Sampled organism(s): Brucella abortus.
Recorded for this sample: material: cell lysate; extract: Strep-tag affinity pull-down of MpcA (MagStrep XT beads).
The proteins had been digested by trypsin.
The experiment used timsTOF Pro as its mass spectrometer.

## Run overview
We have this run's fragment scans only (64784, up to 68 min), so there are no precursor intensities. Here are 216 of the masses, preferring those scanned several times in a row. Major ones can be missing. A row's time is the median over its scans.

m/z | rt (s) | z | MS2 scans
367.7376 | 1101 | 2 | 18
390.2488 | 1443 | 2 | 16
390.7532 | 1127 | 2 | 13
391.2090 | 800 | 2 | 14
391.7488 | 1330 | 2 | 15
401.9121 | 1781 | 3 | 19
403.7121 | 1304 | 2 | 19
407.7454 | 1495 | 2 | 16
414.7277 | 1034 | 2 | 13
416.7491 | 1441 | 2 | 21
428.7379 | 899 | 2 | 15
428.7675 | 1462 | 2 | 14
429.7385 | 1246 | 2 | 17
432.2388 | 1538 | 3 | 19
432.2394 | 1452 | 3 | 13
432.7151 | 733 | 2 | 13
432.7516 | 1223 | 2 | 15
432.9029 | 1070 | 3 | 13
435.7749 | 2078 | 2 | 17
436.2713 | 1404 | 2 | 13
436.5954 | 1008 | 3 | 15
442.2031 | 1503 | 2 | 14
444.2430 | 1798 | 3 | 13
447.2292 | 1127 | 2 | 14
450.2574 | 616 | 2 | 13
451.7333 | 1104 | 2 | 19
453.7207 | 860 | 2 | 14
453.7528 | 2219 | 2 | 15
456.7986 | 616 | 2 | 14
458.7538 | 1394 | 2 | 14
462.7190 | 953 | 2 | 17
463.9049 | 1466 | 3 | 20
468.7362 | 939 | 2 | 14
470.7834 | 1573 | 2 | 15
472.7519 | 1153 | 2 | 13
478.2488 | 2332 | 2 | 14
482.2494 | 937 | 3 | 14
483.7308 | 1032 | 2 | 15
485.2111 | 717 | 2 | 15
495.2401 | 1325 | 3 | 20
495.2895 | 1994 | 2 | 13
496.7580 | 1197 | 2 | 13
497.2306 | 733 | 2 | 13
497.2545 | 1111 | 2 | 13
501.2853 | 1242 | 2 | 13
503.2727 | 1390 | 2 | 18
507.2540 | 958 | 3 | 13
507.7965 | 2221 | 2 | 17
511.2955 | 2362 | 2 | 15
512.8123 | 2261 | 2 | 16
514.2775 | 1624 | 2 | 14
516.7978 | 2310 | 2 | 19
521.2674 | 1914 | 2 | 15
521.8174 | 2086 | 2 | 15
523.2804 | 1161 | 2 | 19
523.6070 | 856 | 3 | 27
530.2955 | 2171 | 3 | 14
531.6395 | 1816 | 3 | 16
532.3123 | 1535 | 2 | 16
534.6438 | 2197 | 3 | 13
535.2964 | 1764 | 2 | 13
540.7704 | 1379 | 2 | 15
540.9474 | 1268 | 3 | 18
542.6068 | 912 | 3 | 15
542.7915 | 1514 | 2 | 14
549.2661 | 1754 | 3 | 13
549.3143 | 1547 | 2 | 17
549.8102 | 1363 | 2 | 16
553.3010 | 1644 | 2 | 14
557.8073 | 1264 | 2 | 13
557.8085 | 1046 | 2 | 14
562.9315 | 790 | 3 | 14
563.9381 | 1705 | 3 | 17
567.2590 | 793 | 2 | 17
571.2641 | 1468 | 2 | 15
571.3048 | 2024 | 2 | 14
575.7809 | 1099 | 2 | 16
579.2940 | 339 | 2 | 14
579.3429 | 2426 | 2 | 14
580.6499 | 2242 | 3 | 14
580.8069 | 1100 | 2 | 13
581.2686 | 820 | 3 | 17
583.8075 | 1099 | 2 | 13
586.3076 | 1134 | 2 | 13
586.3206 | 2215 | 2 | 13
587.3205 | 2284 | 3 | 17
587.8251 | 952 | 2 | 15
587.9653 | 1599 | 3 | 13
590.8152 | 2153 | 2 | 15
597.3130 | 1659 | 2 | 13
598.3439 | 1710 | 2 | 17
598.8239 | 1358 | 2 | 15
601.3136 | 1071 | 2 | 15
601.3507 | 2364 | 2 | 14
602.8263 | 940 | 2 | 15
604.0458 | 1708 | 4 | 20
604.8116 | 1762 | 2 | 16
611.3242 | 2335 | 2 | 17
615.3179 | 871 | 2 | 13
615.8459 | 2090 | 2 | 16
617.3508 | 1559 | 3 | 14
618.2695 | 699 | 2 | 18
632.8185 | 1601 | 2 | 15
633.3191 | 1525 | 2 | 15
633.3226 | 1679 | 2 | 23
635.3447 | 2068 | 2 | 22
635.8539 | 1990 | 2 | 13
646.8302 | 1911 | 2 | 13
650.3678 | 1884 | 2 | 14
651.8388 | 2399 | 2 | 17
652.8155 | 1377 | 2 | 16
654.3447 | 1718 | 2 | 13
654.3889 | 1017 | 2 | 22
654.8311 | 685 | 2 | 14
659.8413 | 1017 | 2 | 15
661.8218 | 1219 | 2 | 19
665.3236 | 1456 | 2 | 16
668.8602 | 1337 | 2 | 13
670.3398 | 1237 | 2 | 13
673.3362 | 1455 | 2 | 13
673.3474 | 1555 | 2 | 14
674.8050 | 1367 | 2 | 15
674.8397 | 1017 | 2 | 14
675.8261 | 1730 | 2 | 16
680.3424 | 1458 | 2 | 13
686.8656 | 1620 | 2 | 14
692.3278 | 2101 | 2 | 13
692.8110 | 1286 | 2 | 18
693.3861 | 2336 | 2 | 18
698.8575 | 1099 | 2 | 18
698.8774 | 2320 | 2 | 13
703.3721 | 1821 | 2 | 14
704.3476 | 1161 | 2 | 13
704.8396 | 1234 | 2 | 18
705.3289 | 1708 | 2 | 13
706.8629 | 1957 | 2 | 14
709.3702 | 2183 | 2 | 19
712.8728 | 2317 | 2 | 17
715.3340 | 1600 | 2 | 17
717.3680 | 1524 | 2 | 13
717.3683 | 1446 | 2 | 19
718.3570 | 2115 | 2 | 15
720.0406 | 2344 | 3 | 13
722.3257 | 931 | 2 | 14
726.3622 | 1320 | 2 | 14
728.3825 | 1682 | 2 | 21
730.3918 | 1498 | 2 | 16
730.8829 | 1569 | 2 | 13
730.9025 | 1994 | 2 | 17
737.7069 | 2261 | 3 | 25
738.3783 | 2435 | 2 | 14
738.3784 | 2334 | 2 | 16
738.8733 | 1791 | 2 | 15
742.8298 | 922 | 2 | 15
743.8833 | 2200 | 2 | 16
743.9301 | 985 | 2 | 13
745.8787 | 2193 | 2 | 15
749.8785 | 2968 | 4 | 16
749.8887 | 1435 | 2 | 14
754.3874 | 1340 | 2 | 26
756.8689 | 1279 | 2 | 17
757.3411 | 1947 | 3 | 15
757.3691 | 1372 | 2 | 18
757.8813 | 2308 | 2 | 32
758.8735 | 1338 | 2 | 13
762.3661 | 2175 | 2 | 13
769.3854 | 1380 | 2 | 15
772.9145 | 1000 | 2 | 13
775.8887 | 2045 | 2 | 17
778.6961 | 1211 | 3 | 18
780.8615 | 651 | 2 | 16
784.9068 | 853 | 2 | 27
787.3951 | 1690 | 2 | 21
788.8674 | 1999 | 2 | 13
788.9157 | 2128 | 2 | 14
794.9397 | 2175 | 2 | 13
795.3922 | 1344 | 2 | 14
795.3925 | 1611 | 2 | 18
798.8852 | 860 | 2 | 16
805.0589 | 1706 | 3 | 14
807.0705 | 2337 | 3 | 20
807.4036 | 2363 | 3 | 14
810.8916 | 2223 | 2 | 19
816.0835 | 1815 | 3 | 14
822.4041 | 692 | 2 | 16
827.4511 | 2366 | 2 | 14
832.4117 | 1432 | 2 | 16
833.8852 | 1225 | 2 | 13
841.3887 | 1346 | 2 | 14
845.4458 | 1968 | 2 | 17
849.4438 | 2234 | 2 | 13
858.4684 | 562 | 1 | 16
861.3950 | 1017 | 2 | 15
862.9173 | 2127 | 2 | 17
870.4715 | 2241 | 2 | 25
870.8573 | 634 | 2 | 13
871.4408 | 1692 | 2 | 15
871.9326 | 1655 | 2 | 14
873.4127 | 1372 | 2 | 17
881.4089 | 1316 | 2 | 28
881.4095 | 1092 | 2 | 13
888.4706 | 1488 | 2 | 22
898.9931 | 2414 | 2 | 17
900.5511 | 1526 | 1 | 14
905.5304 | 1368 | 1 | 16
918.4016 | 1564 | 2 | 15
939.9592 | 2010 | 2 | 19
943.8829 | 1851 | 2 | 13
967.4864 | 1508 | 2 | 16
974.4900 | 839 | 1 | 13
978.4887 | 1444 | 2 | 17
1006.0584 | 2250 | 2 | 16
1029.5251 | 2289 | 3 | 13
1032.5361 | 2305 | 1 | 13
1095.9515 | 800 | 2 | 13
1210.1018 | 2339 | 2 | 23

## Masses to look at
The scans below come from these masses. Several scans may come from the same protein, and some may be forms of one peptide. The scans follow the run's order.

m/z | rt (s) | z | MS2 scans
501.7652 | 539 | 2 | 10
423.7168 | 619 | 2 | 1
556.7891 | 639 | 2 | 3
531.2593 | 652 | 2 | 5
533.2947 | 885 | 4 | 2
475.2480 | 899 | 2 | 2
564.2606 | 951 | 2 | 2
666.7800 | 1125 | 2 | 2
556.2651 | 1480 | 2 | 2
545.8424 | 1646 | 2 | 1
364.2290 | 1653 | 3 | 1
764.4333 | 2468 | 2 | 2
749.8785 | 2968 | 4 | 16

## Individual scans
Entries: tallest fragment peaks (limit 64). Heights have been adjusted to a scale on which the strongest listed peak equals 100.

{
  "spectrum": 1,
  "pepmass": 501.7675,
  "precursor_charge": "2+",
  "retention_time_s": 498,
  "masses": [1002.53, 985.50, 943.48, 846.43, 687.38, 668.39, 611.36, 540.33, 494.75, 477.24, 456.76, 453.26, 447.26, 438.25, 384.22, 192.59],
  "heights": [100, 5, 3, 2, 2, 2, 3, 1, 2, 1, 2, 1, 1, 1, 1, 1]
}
Proposed peptides:
1. RAALGAAGC[Carbamidomethyl]R (90%)
Annotated peaks:
b6 540.33
b7 611.36
b8 668.39
y9 846.43
p 1002.53

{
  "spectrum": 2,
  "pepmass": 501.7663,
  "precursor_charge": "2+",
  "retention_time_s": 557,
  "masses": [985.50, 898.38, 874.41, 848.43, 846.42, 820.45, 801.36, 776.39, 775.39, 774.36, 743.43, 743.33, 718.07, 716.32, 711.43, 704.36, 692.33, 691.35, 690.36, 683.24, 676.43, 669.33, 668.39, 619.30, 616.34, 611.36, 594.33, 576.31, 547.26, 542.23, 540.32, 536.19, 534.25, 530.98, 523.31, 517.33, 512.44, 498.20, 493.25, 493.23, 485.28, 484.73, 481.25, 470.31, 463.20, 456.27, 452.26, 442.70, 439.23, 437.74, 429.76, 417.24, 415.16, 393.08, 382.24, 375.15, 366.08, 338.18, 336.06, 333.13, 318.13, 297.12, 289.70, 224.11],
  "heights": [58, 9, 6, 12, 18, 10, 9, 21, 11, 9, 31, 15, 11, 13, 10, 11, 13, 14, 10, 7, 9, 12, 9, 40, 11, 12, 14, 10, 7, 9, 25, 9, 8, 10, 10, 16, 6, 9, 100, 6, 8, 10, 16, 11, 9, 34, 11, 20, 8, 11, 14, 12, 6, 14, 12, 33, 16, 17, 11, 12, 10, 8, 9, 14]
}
Same precursor as scan 1. The peaks in common include that scan's b6, b7, b8 and y9.
Proposed peptides:
1. RAALGAAGC[Carbamidomethyl]R (99%)
Annotated peaks:
y2-NH3 318.13
y3-NH3 375.15
b5-NH3 452.26
y4 463.20
p-NH3^2 493.25
b6-NH3 523.31
y5 534.25
b6 540.32
b7-NH3 594.33
b7 611.36
b8 668.39
y7 704.36
y8 775.39
y9 846.42

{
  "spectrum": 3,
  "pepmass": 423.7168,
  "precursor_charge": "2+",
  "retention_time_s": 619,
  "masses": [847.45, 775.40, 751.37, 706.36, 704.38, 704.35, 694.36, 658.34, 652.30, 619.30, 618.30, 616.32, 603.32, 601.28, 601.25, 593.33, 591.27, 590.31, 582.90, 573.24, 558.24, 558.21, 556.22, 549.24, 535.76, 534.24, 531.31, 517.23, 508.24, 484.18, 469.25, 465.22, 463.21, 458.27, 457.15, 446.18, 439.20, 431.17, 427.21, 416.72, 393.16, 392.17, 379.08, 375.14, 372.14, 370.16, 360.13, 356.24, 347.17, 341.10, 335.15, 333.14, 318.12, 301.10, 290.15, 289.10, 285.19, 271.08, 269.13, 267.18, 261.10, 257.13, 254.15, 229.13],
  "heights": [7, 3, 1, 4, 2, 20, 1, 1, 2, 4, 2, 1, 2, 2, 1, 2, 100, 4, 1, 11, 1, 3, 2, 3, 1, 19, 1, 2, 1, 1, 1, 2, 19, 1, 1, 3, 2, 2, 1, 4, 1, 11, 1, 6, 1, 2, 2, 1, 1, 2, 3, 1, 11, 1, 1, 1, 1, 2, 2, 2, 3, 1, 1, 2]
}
Compared with scan 2, this peptide measures about 156.10 Da lighter. Shared peaks include scan 2's y4, y5, y7 and y8.
Proposed peptides:
1. AALGAAGC[Carbamidomethyl]R (99%)
Annotated peaks:
y2-NH3 318.12
y2 335.15
int(AAGC[Carbamidomethyl]) 360.13
y3-NH3 375.14
y3 392.17
y4-NH3 446.18
y4 463.21
y5 534.24
y6 591.27
y7 704.35
y8 775.40

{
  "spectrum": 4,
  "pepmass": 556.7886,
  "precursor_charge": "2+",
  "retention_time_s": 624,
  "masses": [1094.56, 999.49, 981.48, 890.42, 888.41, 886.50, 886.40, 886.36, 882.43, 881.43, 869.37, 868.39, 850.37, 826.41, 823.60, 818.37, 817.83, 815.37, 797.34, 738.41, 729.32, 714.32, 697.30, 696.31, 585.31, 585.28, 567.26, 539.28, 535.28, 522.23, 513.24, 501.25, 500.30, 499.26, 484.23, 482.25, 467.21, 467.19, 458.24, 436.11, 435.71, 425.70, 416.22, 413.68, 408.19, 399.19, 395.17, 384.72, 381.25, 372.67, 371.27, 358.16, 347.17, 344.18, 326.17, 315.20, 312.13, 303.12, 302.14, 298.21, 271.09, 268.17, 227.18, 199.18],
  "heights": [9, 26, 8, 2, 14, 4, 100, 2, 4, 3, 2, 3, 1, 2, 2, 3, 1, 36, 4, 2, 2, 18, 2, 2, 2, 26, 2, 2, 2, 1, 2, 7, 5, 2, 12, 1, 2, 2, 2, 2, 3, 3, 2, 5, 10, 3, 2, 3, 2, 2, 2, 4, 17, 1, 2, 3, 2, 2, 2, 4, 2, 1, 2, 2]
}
Proposed peptides:
1. ILATETHDGR (99%)
Annotated peaks:
a2 199.18
b2 227.18
b3 298.21
int(ATE) 302.14
y3 347.17
b4-H2O 381.25
y7-H2O^2 399.19
y7^2 408.19
y4-NH3 467.19
y4 484.23
y5-H2O 567.26
y5 585.28
y6-H2O 696.31
y6-NH3 697.30
y6 714.32
y7-H2O 797.34
y7 815.37
y8-H2O 868.39
y8-NH3 869.37
b8 881.43
y8 886.40
y9-H2O 981.48
y9 999.49

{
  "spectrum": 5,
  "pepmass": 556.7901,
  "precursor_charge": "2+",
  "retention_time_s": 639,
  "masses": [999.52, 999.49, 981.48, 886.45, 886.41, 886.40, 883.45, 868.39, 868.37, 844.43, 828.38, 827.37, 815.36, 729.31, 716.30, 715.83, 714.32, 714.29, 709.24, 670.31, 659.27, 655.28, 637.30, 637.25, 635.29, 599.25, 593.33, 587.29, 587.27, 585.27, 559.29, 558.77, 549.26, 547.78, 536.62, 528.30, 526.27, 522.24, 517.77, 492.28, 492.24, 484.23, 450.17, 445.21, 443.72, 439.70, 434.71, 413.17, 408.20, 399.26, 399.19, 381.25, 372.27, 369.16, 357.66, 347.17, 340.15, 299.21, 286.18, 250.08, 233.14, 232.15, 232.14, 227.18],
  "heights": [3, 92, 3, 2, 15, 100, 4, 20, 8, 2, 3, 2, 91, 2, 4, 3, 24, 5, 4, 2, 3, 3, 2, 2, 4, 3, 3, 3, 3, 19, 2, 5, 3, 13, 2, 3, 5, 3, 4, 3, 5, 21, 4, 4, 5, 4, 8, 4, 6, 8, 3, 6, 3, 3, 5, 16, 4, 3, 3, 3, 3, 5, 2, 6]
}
The same precursor as scan 4 and at about the same time. The peaks in common include scan 4's b2, y3, y4, y5, y6, y7, y8 and y9.
Proposed peptides:
1. ILATETHDGR (99%)
Annotated peaks:
b2 227.18
y2 232.14
int(LAT) 286.18
y3 347.17
y6^2 357.66
b4-H2O 381.25
b4 399.26
y8-H2O^2 434.71
y4 484.23
b5 528.30
p-H2O^2 547.78
y5 585.27
y6 714.32
y7 815.36
y8-H2O 868.39
y8 886.40
y9-H2O 981.48
y9 999.49

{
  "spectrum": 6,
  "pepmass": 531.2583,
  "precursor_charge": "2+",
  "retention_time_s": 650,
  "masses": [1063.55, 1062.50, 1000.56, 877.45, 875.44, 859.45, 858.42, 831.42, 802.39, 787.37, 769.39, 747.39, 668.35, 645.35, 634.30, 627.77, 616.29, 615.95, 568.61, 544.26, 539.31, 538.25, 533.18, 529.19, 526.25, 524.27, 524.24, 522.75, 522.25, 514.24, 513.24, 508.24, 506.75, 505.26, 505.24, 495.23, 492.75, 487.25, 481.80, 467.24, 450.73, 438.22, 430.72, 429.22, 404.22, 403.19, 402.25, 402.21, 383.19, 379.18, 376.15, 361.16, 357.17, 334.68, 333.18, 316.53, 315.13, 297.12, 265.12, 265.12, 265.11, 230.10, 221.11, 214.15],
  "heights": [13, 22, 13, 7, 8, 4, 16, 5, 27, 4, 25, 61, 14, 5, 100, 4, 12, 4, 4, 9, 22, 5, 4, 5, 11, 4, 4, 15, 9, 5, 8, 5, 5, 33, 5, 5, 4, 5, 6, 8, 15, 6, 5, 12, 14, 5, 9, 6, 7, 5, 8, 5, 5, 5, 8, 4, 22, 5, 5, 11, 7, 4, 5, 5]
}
Proposed peptides:
1. ADQIETAEGK (99%)
Annotated peaks:
b3-H2O 297.12
b3 315.13
y3 333.18
y4 404.22
y8-H2O^2 429.22
y8^2 438.22
y5-H2O 487.25
y5 505.26
p-H2O^2 522.25
p-NH3^2 522.75
y6-H2O 616.29
y6 634.30
y7 747.39
y8-NH3 858.42
y8 875.44

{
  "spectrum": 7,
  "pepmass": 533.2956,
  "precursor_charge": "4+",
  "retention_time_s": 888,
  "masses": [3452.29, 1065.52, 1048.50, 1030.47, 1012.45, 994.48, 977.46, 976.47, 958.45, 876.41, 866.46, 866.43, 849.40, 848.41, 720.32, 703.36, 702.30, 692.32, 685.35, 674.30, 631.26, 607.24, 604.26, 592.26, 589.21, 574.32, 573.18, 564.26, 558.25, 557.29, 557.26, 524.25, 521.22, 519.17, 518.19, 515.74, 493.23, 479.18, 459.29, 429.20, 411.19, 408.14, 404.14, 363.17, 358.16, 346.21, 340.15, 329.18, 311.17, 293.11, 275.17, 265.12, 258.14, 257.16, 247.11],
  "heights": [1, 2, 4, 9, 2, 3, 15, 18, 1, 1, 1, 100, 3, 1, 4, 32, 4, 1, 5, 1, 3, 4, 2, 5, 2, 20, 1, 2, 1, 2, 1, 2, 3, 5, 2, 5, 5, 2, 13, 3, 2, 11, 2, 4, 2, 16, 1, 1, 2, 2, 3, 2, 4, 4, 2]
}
Proposed peptides: no peptide assigned
A peptide near this m/z would explain some peaks: AQYEDIAQK, charge 2, m/z 533.26; its peaks: y2 275.17, y3 346.21, b3 363.17, y4 459.29, y5 574.32, b5 607.24, y6 703.36, b6 720.32, y7 866.43, y8 994.48

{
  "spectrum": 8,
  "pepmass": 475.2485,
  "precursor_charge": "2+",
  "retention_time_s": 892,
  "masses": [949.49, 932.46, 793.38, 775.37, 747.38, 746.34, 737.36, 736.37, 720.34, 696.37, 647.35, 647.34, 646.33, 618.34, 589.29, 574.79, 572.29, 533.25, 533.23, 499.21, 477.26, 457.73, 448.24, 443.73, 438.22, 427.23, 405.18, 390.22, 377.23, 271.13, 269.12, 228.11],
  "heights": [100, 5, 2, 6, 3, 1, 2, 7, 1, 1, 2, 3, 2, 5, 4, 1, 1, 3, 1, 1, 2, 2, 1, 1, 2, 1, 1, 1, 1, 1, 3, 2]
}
Proposed peptides:
1. GRFDGIER (90%)
Annotated peaks:
y7-NH3^2 438.22
b5 533.25
y5 589.29
a6 618.34
b6 646.33
y6 736.37
a7 747.38
b7 775.37
p 949.49

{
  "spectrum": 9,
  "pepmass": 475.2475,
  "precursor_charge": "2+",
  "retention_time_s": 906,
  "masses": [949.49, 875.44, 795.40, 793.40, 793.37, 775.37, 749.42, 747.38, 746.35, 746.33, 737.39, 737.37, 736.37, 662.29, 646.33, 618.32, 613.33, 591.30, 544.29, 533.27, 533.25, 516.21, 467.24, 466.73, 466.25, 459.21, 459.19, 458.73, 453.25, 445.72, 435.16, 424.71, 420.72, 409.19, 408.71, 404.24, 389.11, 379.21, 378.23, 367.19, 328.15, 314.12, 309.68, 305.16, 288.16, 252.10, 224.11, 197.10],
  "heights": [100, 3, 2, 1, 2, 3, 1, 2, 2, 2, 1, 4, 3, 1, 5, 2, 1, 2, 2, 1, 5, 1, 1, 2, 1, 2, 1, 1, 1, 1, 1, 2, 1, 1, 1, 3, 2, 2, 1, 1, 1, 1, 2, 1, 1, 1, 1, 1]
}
The same precursor as scan 8 and at about the same time. Shared peaks include scan 8's b5, b6, b7 and y6.
Proposed peptides:
1. GRFDGIER (90%)
Annotated peaks:
b2-NH3 197.10
b4-NH3 459.19
p-H2O^2 466.25
p-NH3^2 466.73
b5-NH3 516.21
b5 533.25
b6 646.33
y6 736.37
a7 747.38
b7 775.37
y7-NH3 875.44
p 949.49

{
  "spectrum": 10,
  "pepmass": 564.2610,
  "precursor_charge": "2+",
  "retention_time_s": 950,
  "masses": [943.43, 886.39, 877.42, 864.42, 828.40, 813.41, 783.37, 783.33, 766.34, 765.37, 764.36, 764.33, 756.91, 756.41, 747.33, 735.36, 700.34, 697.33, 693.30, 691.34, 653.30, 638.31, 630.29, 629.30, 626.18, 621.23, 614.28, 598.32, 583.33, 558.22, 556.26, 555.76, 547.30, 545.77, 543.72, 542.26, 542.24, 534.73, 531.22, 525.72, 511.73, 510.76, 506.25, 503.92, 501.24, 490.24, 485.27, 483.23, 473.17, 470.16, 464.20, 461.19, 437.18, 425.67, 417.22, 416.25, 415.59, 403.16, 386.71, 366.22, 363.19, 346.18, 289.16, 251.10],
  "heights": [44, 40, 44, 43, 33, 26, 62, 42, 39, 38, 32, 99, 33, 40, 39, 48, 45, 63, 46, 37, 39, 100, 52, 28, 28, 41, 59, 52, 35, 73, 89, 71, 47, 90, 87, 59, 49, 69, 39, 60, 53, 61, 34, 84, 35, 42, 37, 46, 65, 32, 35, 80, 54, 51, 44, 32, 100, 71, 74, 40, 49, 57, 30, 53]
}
Proposed peptides:
1. YSLAEM[Oxidation]GANR (90%)
Annotated peaks:
b2 251.10
y2 289.16
b3-H2O 346.18
y4 417.22
y6-CH4SO 629.30
y6 693.30
y7-CH4SO 700.34
y7 764.33
y8 877.42

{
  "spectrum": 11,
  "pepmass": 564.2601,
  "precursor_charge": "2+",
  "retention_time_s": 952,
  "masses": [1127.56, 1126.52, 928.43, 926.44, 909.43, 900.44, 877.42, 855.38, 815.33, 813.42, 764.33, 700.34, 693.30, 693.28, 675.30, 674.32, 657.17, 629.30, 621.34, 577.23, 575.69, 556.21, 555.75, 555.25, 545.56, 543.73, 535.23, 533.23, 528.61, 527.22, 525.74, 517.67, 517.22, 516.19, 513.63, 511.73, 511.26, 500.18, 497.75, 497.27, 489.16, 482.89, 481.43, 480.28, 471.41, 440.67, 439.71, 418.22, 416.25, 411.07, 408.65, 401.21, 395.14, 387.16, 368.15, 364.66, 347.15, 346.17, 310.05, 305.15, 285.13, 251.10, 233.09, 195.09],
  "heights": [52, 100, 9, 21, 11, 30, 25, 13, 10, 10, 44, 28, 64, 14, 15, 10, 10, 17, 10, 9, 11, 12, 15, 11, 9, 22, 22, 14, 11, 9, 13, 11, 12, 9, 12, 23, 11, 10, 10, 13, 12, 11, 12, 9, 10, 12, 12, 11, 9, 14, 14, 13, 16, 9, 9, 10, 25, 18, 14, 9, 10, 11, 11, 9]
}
The same precursor as scan 10 and at about the same time. Recurring here: that scan's b2, y6, y7 and y8.
Proposed peptides:
1. YSLAEM[Oxidation]GANR (90%)
Annotated peaks:
b2-H2O 233.09
b2 251.10
b3-H2O 346.17
y6^2 347.15
p-H2O^2 555.25
p-NH3^2 555.75
y6-CH4SO 629.30
y6-H2O 675.30
b6-H2O 693.28
y6 693.30
y7-CH4SO 700.34
y7 764.33
y8-CH4SO 813.42
y8 877.42

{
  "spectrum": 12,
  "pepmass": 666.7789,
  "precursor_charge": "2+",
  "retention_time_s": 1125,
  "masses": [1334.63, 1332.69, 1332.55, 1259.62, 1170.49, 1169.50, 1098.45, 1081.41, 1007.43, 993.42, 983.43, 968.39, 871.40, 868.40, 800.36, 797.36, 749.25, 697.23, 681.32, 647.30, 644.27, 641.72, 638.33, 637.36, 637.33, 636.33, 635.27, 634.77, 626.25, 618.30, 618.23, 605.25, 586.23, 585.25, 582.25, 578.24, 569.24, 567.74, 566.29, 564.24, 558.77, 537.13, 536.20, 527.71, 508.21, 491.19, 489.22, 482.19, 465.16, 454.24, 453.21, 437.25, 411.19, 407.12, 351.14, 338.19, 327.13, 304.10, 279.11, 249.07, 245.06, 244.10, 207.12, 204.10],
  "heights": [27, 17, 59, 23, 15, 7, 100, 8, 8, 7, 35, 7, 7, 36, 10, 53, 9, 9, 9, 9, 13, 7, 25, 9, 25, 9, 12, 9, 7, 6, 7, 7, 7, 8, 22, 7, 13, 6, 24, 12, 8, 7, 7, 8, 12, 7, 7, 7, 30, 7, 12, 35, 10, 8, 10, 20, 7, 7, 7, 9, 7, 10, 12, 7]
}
Proposed peptides:
1. YADDAC[Carbamidomethyl]AEYVR (99%)
Annotated peaks:
y3 437.25
b4 465.16
a5 508.21
b5 536.20
y4 566.29
y10^2 585.25
y5 637.33
b7-H2O 749.25
y6 797.36
y7 868.40
y8 983.43
y9-NH3 1081.41
y9 1098.45
y10 1169.50

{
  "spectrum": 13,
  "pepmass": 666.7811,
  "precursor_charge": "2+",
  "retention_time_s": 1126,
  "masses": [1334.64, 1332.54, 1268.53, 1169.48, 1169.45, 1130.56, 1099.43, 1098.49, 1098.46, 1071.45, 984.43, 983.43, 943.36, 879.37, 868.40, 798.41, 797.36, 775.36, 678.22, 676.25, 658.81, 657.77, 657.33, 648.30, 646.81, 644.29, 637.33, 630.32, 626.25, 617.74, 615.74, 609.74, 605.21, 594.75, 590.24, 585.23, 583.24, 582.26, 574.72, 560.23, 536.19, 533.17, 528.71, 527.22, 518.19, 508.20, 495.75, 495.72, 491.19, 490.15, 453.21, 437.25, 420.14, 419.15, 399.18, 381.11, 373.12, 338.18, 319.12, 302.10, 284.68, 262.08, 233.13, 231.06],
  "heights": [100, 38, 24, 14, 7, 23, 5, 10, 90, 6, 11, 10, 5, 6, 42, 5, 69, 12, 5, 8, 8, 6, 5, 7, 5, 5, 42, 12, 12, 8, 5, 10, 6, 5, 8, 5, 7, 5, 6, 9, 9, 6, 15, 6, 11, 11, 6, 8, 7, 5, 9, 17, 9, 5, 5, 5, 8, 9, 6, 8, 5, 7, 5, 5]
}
The same precursor as scan 12 and at about the same time. Recurring here: that scan's b5, y3, y5, y6, y7, y8, y9 and y10.
Proposed peptides:
1. YADDAC[Carbamidomethyl]AEYVR (99%)
Annotated peaks:
int(ADD) 302.10
y6^2 399.18
y3 437.25
b5-H2O 518.19
b5 536.19
y5 637.33
p-H2O^2 657.77
b6-H2O 678.22
y6 797.36
y7 868.40
y8 983.43
y8 iso1 984.43
y9 1098.46
y10 1169.48

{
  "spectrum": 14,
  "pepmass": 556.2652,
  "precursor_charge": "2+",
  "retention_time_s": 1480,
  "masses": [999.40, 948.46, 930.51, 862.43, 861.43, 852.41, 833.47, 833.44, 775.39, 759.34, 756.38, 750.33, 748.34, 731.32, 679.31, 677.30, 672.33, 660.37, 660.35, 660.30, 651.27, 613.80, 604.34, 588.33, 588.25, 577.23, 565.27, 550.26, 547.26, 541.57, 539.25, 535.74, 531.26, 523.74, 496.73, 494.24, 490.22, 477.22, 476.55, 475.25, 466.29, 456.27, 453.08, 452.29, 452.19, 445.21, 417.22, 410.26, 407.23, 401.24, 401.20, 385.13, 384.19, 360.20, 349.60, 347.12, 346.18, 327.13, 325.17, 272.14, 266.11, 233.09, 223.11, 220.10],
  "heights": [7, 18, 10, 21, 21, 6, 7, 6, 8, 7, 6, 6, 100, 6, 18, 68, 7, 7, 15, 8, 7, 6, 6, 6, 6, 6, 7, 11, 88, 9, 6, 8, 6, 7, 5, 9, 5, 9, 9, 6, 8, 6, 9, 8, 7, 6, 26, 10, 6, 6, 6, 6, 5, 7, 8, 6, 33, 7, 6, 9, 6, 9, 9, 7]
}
Relative to scan 11, this peptide measures about 15.99 Da lighter. Shifted by that mass: scan 11's y6 to 677.30, y7 to 748.34, y8 to 861.43.
Proposed peptides:
1. YSLAEMGANR (99%)
Annotated peaks:
a2 223.11
b2-H2O 233.09
b3-H2O 346.18
y3 360.20
int(SLAE) 401.20
y4 417.22
int(LAEM) 445.21
p-H2O^2 547.26
y6 677.30
y7-NH3 731.32
y7 748.34
y8 861.43
y8 iso1 862.43
y9 948.46

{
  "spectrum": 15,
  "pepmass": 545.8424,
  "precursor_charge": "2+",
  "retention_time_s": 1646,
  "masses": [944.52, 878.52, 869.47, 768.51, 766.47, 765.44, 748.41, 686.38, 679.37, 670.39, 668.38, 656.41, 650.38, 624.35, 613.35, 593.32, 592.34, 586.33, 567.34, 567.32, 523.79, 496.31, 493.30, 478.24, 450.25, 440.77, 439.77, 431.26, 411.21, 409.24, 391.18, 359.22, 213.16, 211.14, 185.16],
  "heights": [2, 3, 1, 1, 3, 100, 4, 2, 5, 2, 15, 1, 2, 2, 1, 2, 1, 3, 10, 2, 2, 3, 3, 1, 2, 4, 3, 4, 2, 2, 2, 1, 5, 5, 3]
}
Proposed peptides:
1. VLIPTAAHIR (99%)
Annotated peaks:
b2 213.16
y8^2 439.77
int(PTAAH) 478.24
y4 496.31
y5 567.34
y6-H2O 650.38
y6 668.38
y7-NH3 748.41
y7 765.44
y8 878.52

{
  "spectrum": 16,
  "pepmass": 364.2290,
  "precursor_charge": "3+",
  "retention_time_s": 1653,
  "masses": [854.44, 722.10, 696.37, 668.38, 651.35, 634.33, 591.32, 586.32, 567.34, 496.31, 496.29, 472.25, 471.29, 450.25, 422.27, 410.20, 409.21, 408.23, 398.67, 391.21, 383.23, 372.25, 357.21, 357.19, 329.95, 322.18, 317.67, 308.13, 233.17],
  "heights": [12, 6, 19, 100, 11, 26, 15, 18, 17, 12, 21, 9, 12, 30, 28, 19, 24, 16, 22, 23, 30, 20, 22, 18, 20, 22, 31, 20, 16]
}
The same neutral mass as scan 15, at another charge and at about the same time. Recurring here: that scan's y4, y5 and y6.
Proposed peptides:
1. VLIPTAAHIR (99%)
Annotated peaks:
y7^2 383.23
y3-NH3 408.23
y4 496.29
y9^2 496.31
y5 567.34
int(PTAAHI) 591.32
y6-NH3 651.35
y6 668.38

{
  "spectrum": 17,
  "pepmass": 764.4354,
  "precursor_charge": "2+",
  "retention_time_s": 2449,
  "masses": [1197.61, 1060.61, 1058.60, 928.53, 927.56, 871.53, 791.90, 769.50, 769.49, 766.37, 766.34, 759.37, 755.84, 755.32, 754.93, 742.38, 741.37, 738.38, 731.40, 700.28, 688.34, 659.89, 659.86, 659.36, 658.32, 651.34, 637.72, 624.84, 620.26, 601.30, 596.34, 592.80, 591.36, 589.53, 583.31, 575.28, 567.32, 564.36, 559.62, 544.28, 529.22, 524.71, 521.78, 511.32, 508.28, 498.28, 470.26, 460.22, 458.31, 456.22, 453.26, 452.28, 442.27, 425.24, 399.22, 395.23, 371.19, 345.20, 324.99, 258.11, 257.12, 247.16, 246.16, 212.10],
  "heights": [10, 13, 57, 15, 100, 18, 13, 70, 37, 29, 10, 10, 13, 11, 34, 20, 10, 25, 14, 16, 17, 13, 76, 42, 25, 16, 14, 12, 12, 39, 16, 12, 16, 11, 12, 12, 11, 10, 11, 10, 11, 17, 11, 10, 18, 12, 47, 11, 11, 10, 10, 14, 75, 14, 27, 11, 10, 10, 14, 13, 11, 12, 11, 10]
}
Proposed peptides:
1. LAADVMGTPTLIVAR (99%)
Annotated peaks:
y2 246.16
b4 371.19
a5 442.27
y4 458.31
b5 470.26
b6 601.30
b7 658.32
b8-H2O 741.37
b8 759.37
y7 769.50
y9 927.56
y10 1058.60

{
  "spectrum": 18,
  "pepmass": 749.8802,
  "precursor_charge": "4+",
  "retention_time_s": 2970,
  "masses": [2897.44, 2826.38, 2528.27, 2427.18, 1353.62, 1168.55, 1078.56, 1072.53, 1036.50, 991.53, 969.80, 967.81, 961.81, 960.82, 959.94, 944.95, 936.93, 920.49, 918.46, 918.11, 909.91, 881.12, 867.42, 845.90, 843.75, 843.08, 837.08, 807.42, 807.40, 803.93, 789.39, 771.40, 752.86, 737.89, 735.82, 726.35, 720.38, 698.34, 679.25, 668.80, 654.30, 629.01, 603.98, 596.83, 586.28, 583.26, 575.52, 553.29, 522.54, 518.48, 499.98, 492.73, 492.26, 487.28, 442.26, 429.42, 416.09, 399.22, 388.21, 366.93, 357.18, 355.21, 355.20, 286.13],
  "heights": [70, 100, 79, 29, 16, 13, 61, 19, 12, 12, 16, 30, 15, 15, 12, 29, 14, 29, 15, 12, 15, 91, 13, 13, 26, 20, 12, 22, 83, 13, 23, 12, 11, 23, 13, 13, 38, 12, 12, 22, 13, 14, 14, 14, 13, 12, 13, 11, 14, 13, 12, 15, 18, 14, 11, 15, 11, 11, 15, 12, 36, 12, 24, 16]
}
Proposed peptides: unidentified

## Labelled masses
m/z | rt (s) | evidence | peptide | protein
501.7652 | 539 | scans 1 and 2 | RAALGAAGC[Carbamidomethyl]R | ribD
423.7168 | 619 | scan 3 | AALGAAGC[Carbamidomethyl]R | ribD
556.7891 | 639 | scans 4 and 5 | ILATETHDGR | ribD
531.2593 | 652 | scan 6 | ADQIETAEGK | aceA
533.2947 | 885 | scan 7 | unassigned | -
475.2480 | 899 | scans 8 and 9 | GRFDGIER | aceA
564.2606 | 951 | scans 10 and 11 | YSLAEM[Oxidation]GANR | aceA
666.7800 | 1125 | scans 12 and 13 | YADDAC[Carbamidomethyl]AEYVR | ribD
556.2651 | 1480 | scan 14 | YSLAEMGANR | aceA
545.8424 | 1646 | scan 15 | VLIPTAAHIR | aceA
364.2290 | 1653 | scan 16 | VLIPTAAHIR | aceA
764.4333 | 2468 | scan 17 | LAADVMGTPTLIVAR | aceA
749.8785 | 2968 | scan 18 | unassigned | -

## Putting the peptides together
- Scans 1, 2, 3, 4, 5, 12 and 13: 4 peptides of Riboflavin biosynthesis protein RibD (ribD, Q57DY3). These scans cover residues 267-286 and 361-371 of its 373 residues.
- Scans 6, 8, 9, 10, 11, 14, 15, 16 and 17: 5 peptides of Isocitrate lyase (aceA, Q57BR0). These scans cover residues 14-21, 39-48, 124-133, 192-201 and 208-222 of its 429 residues.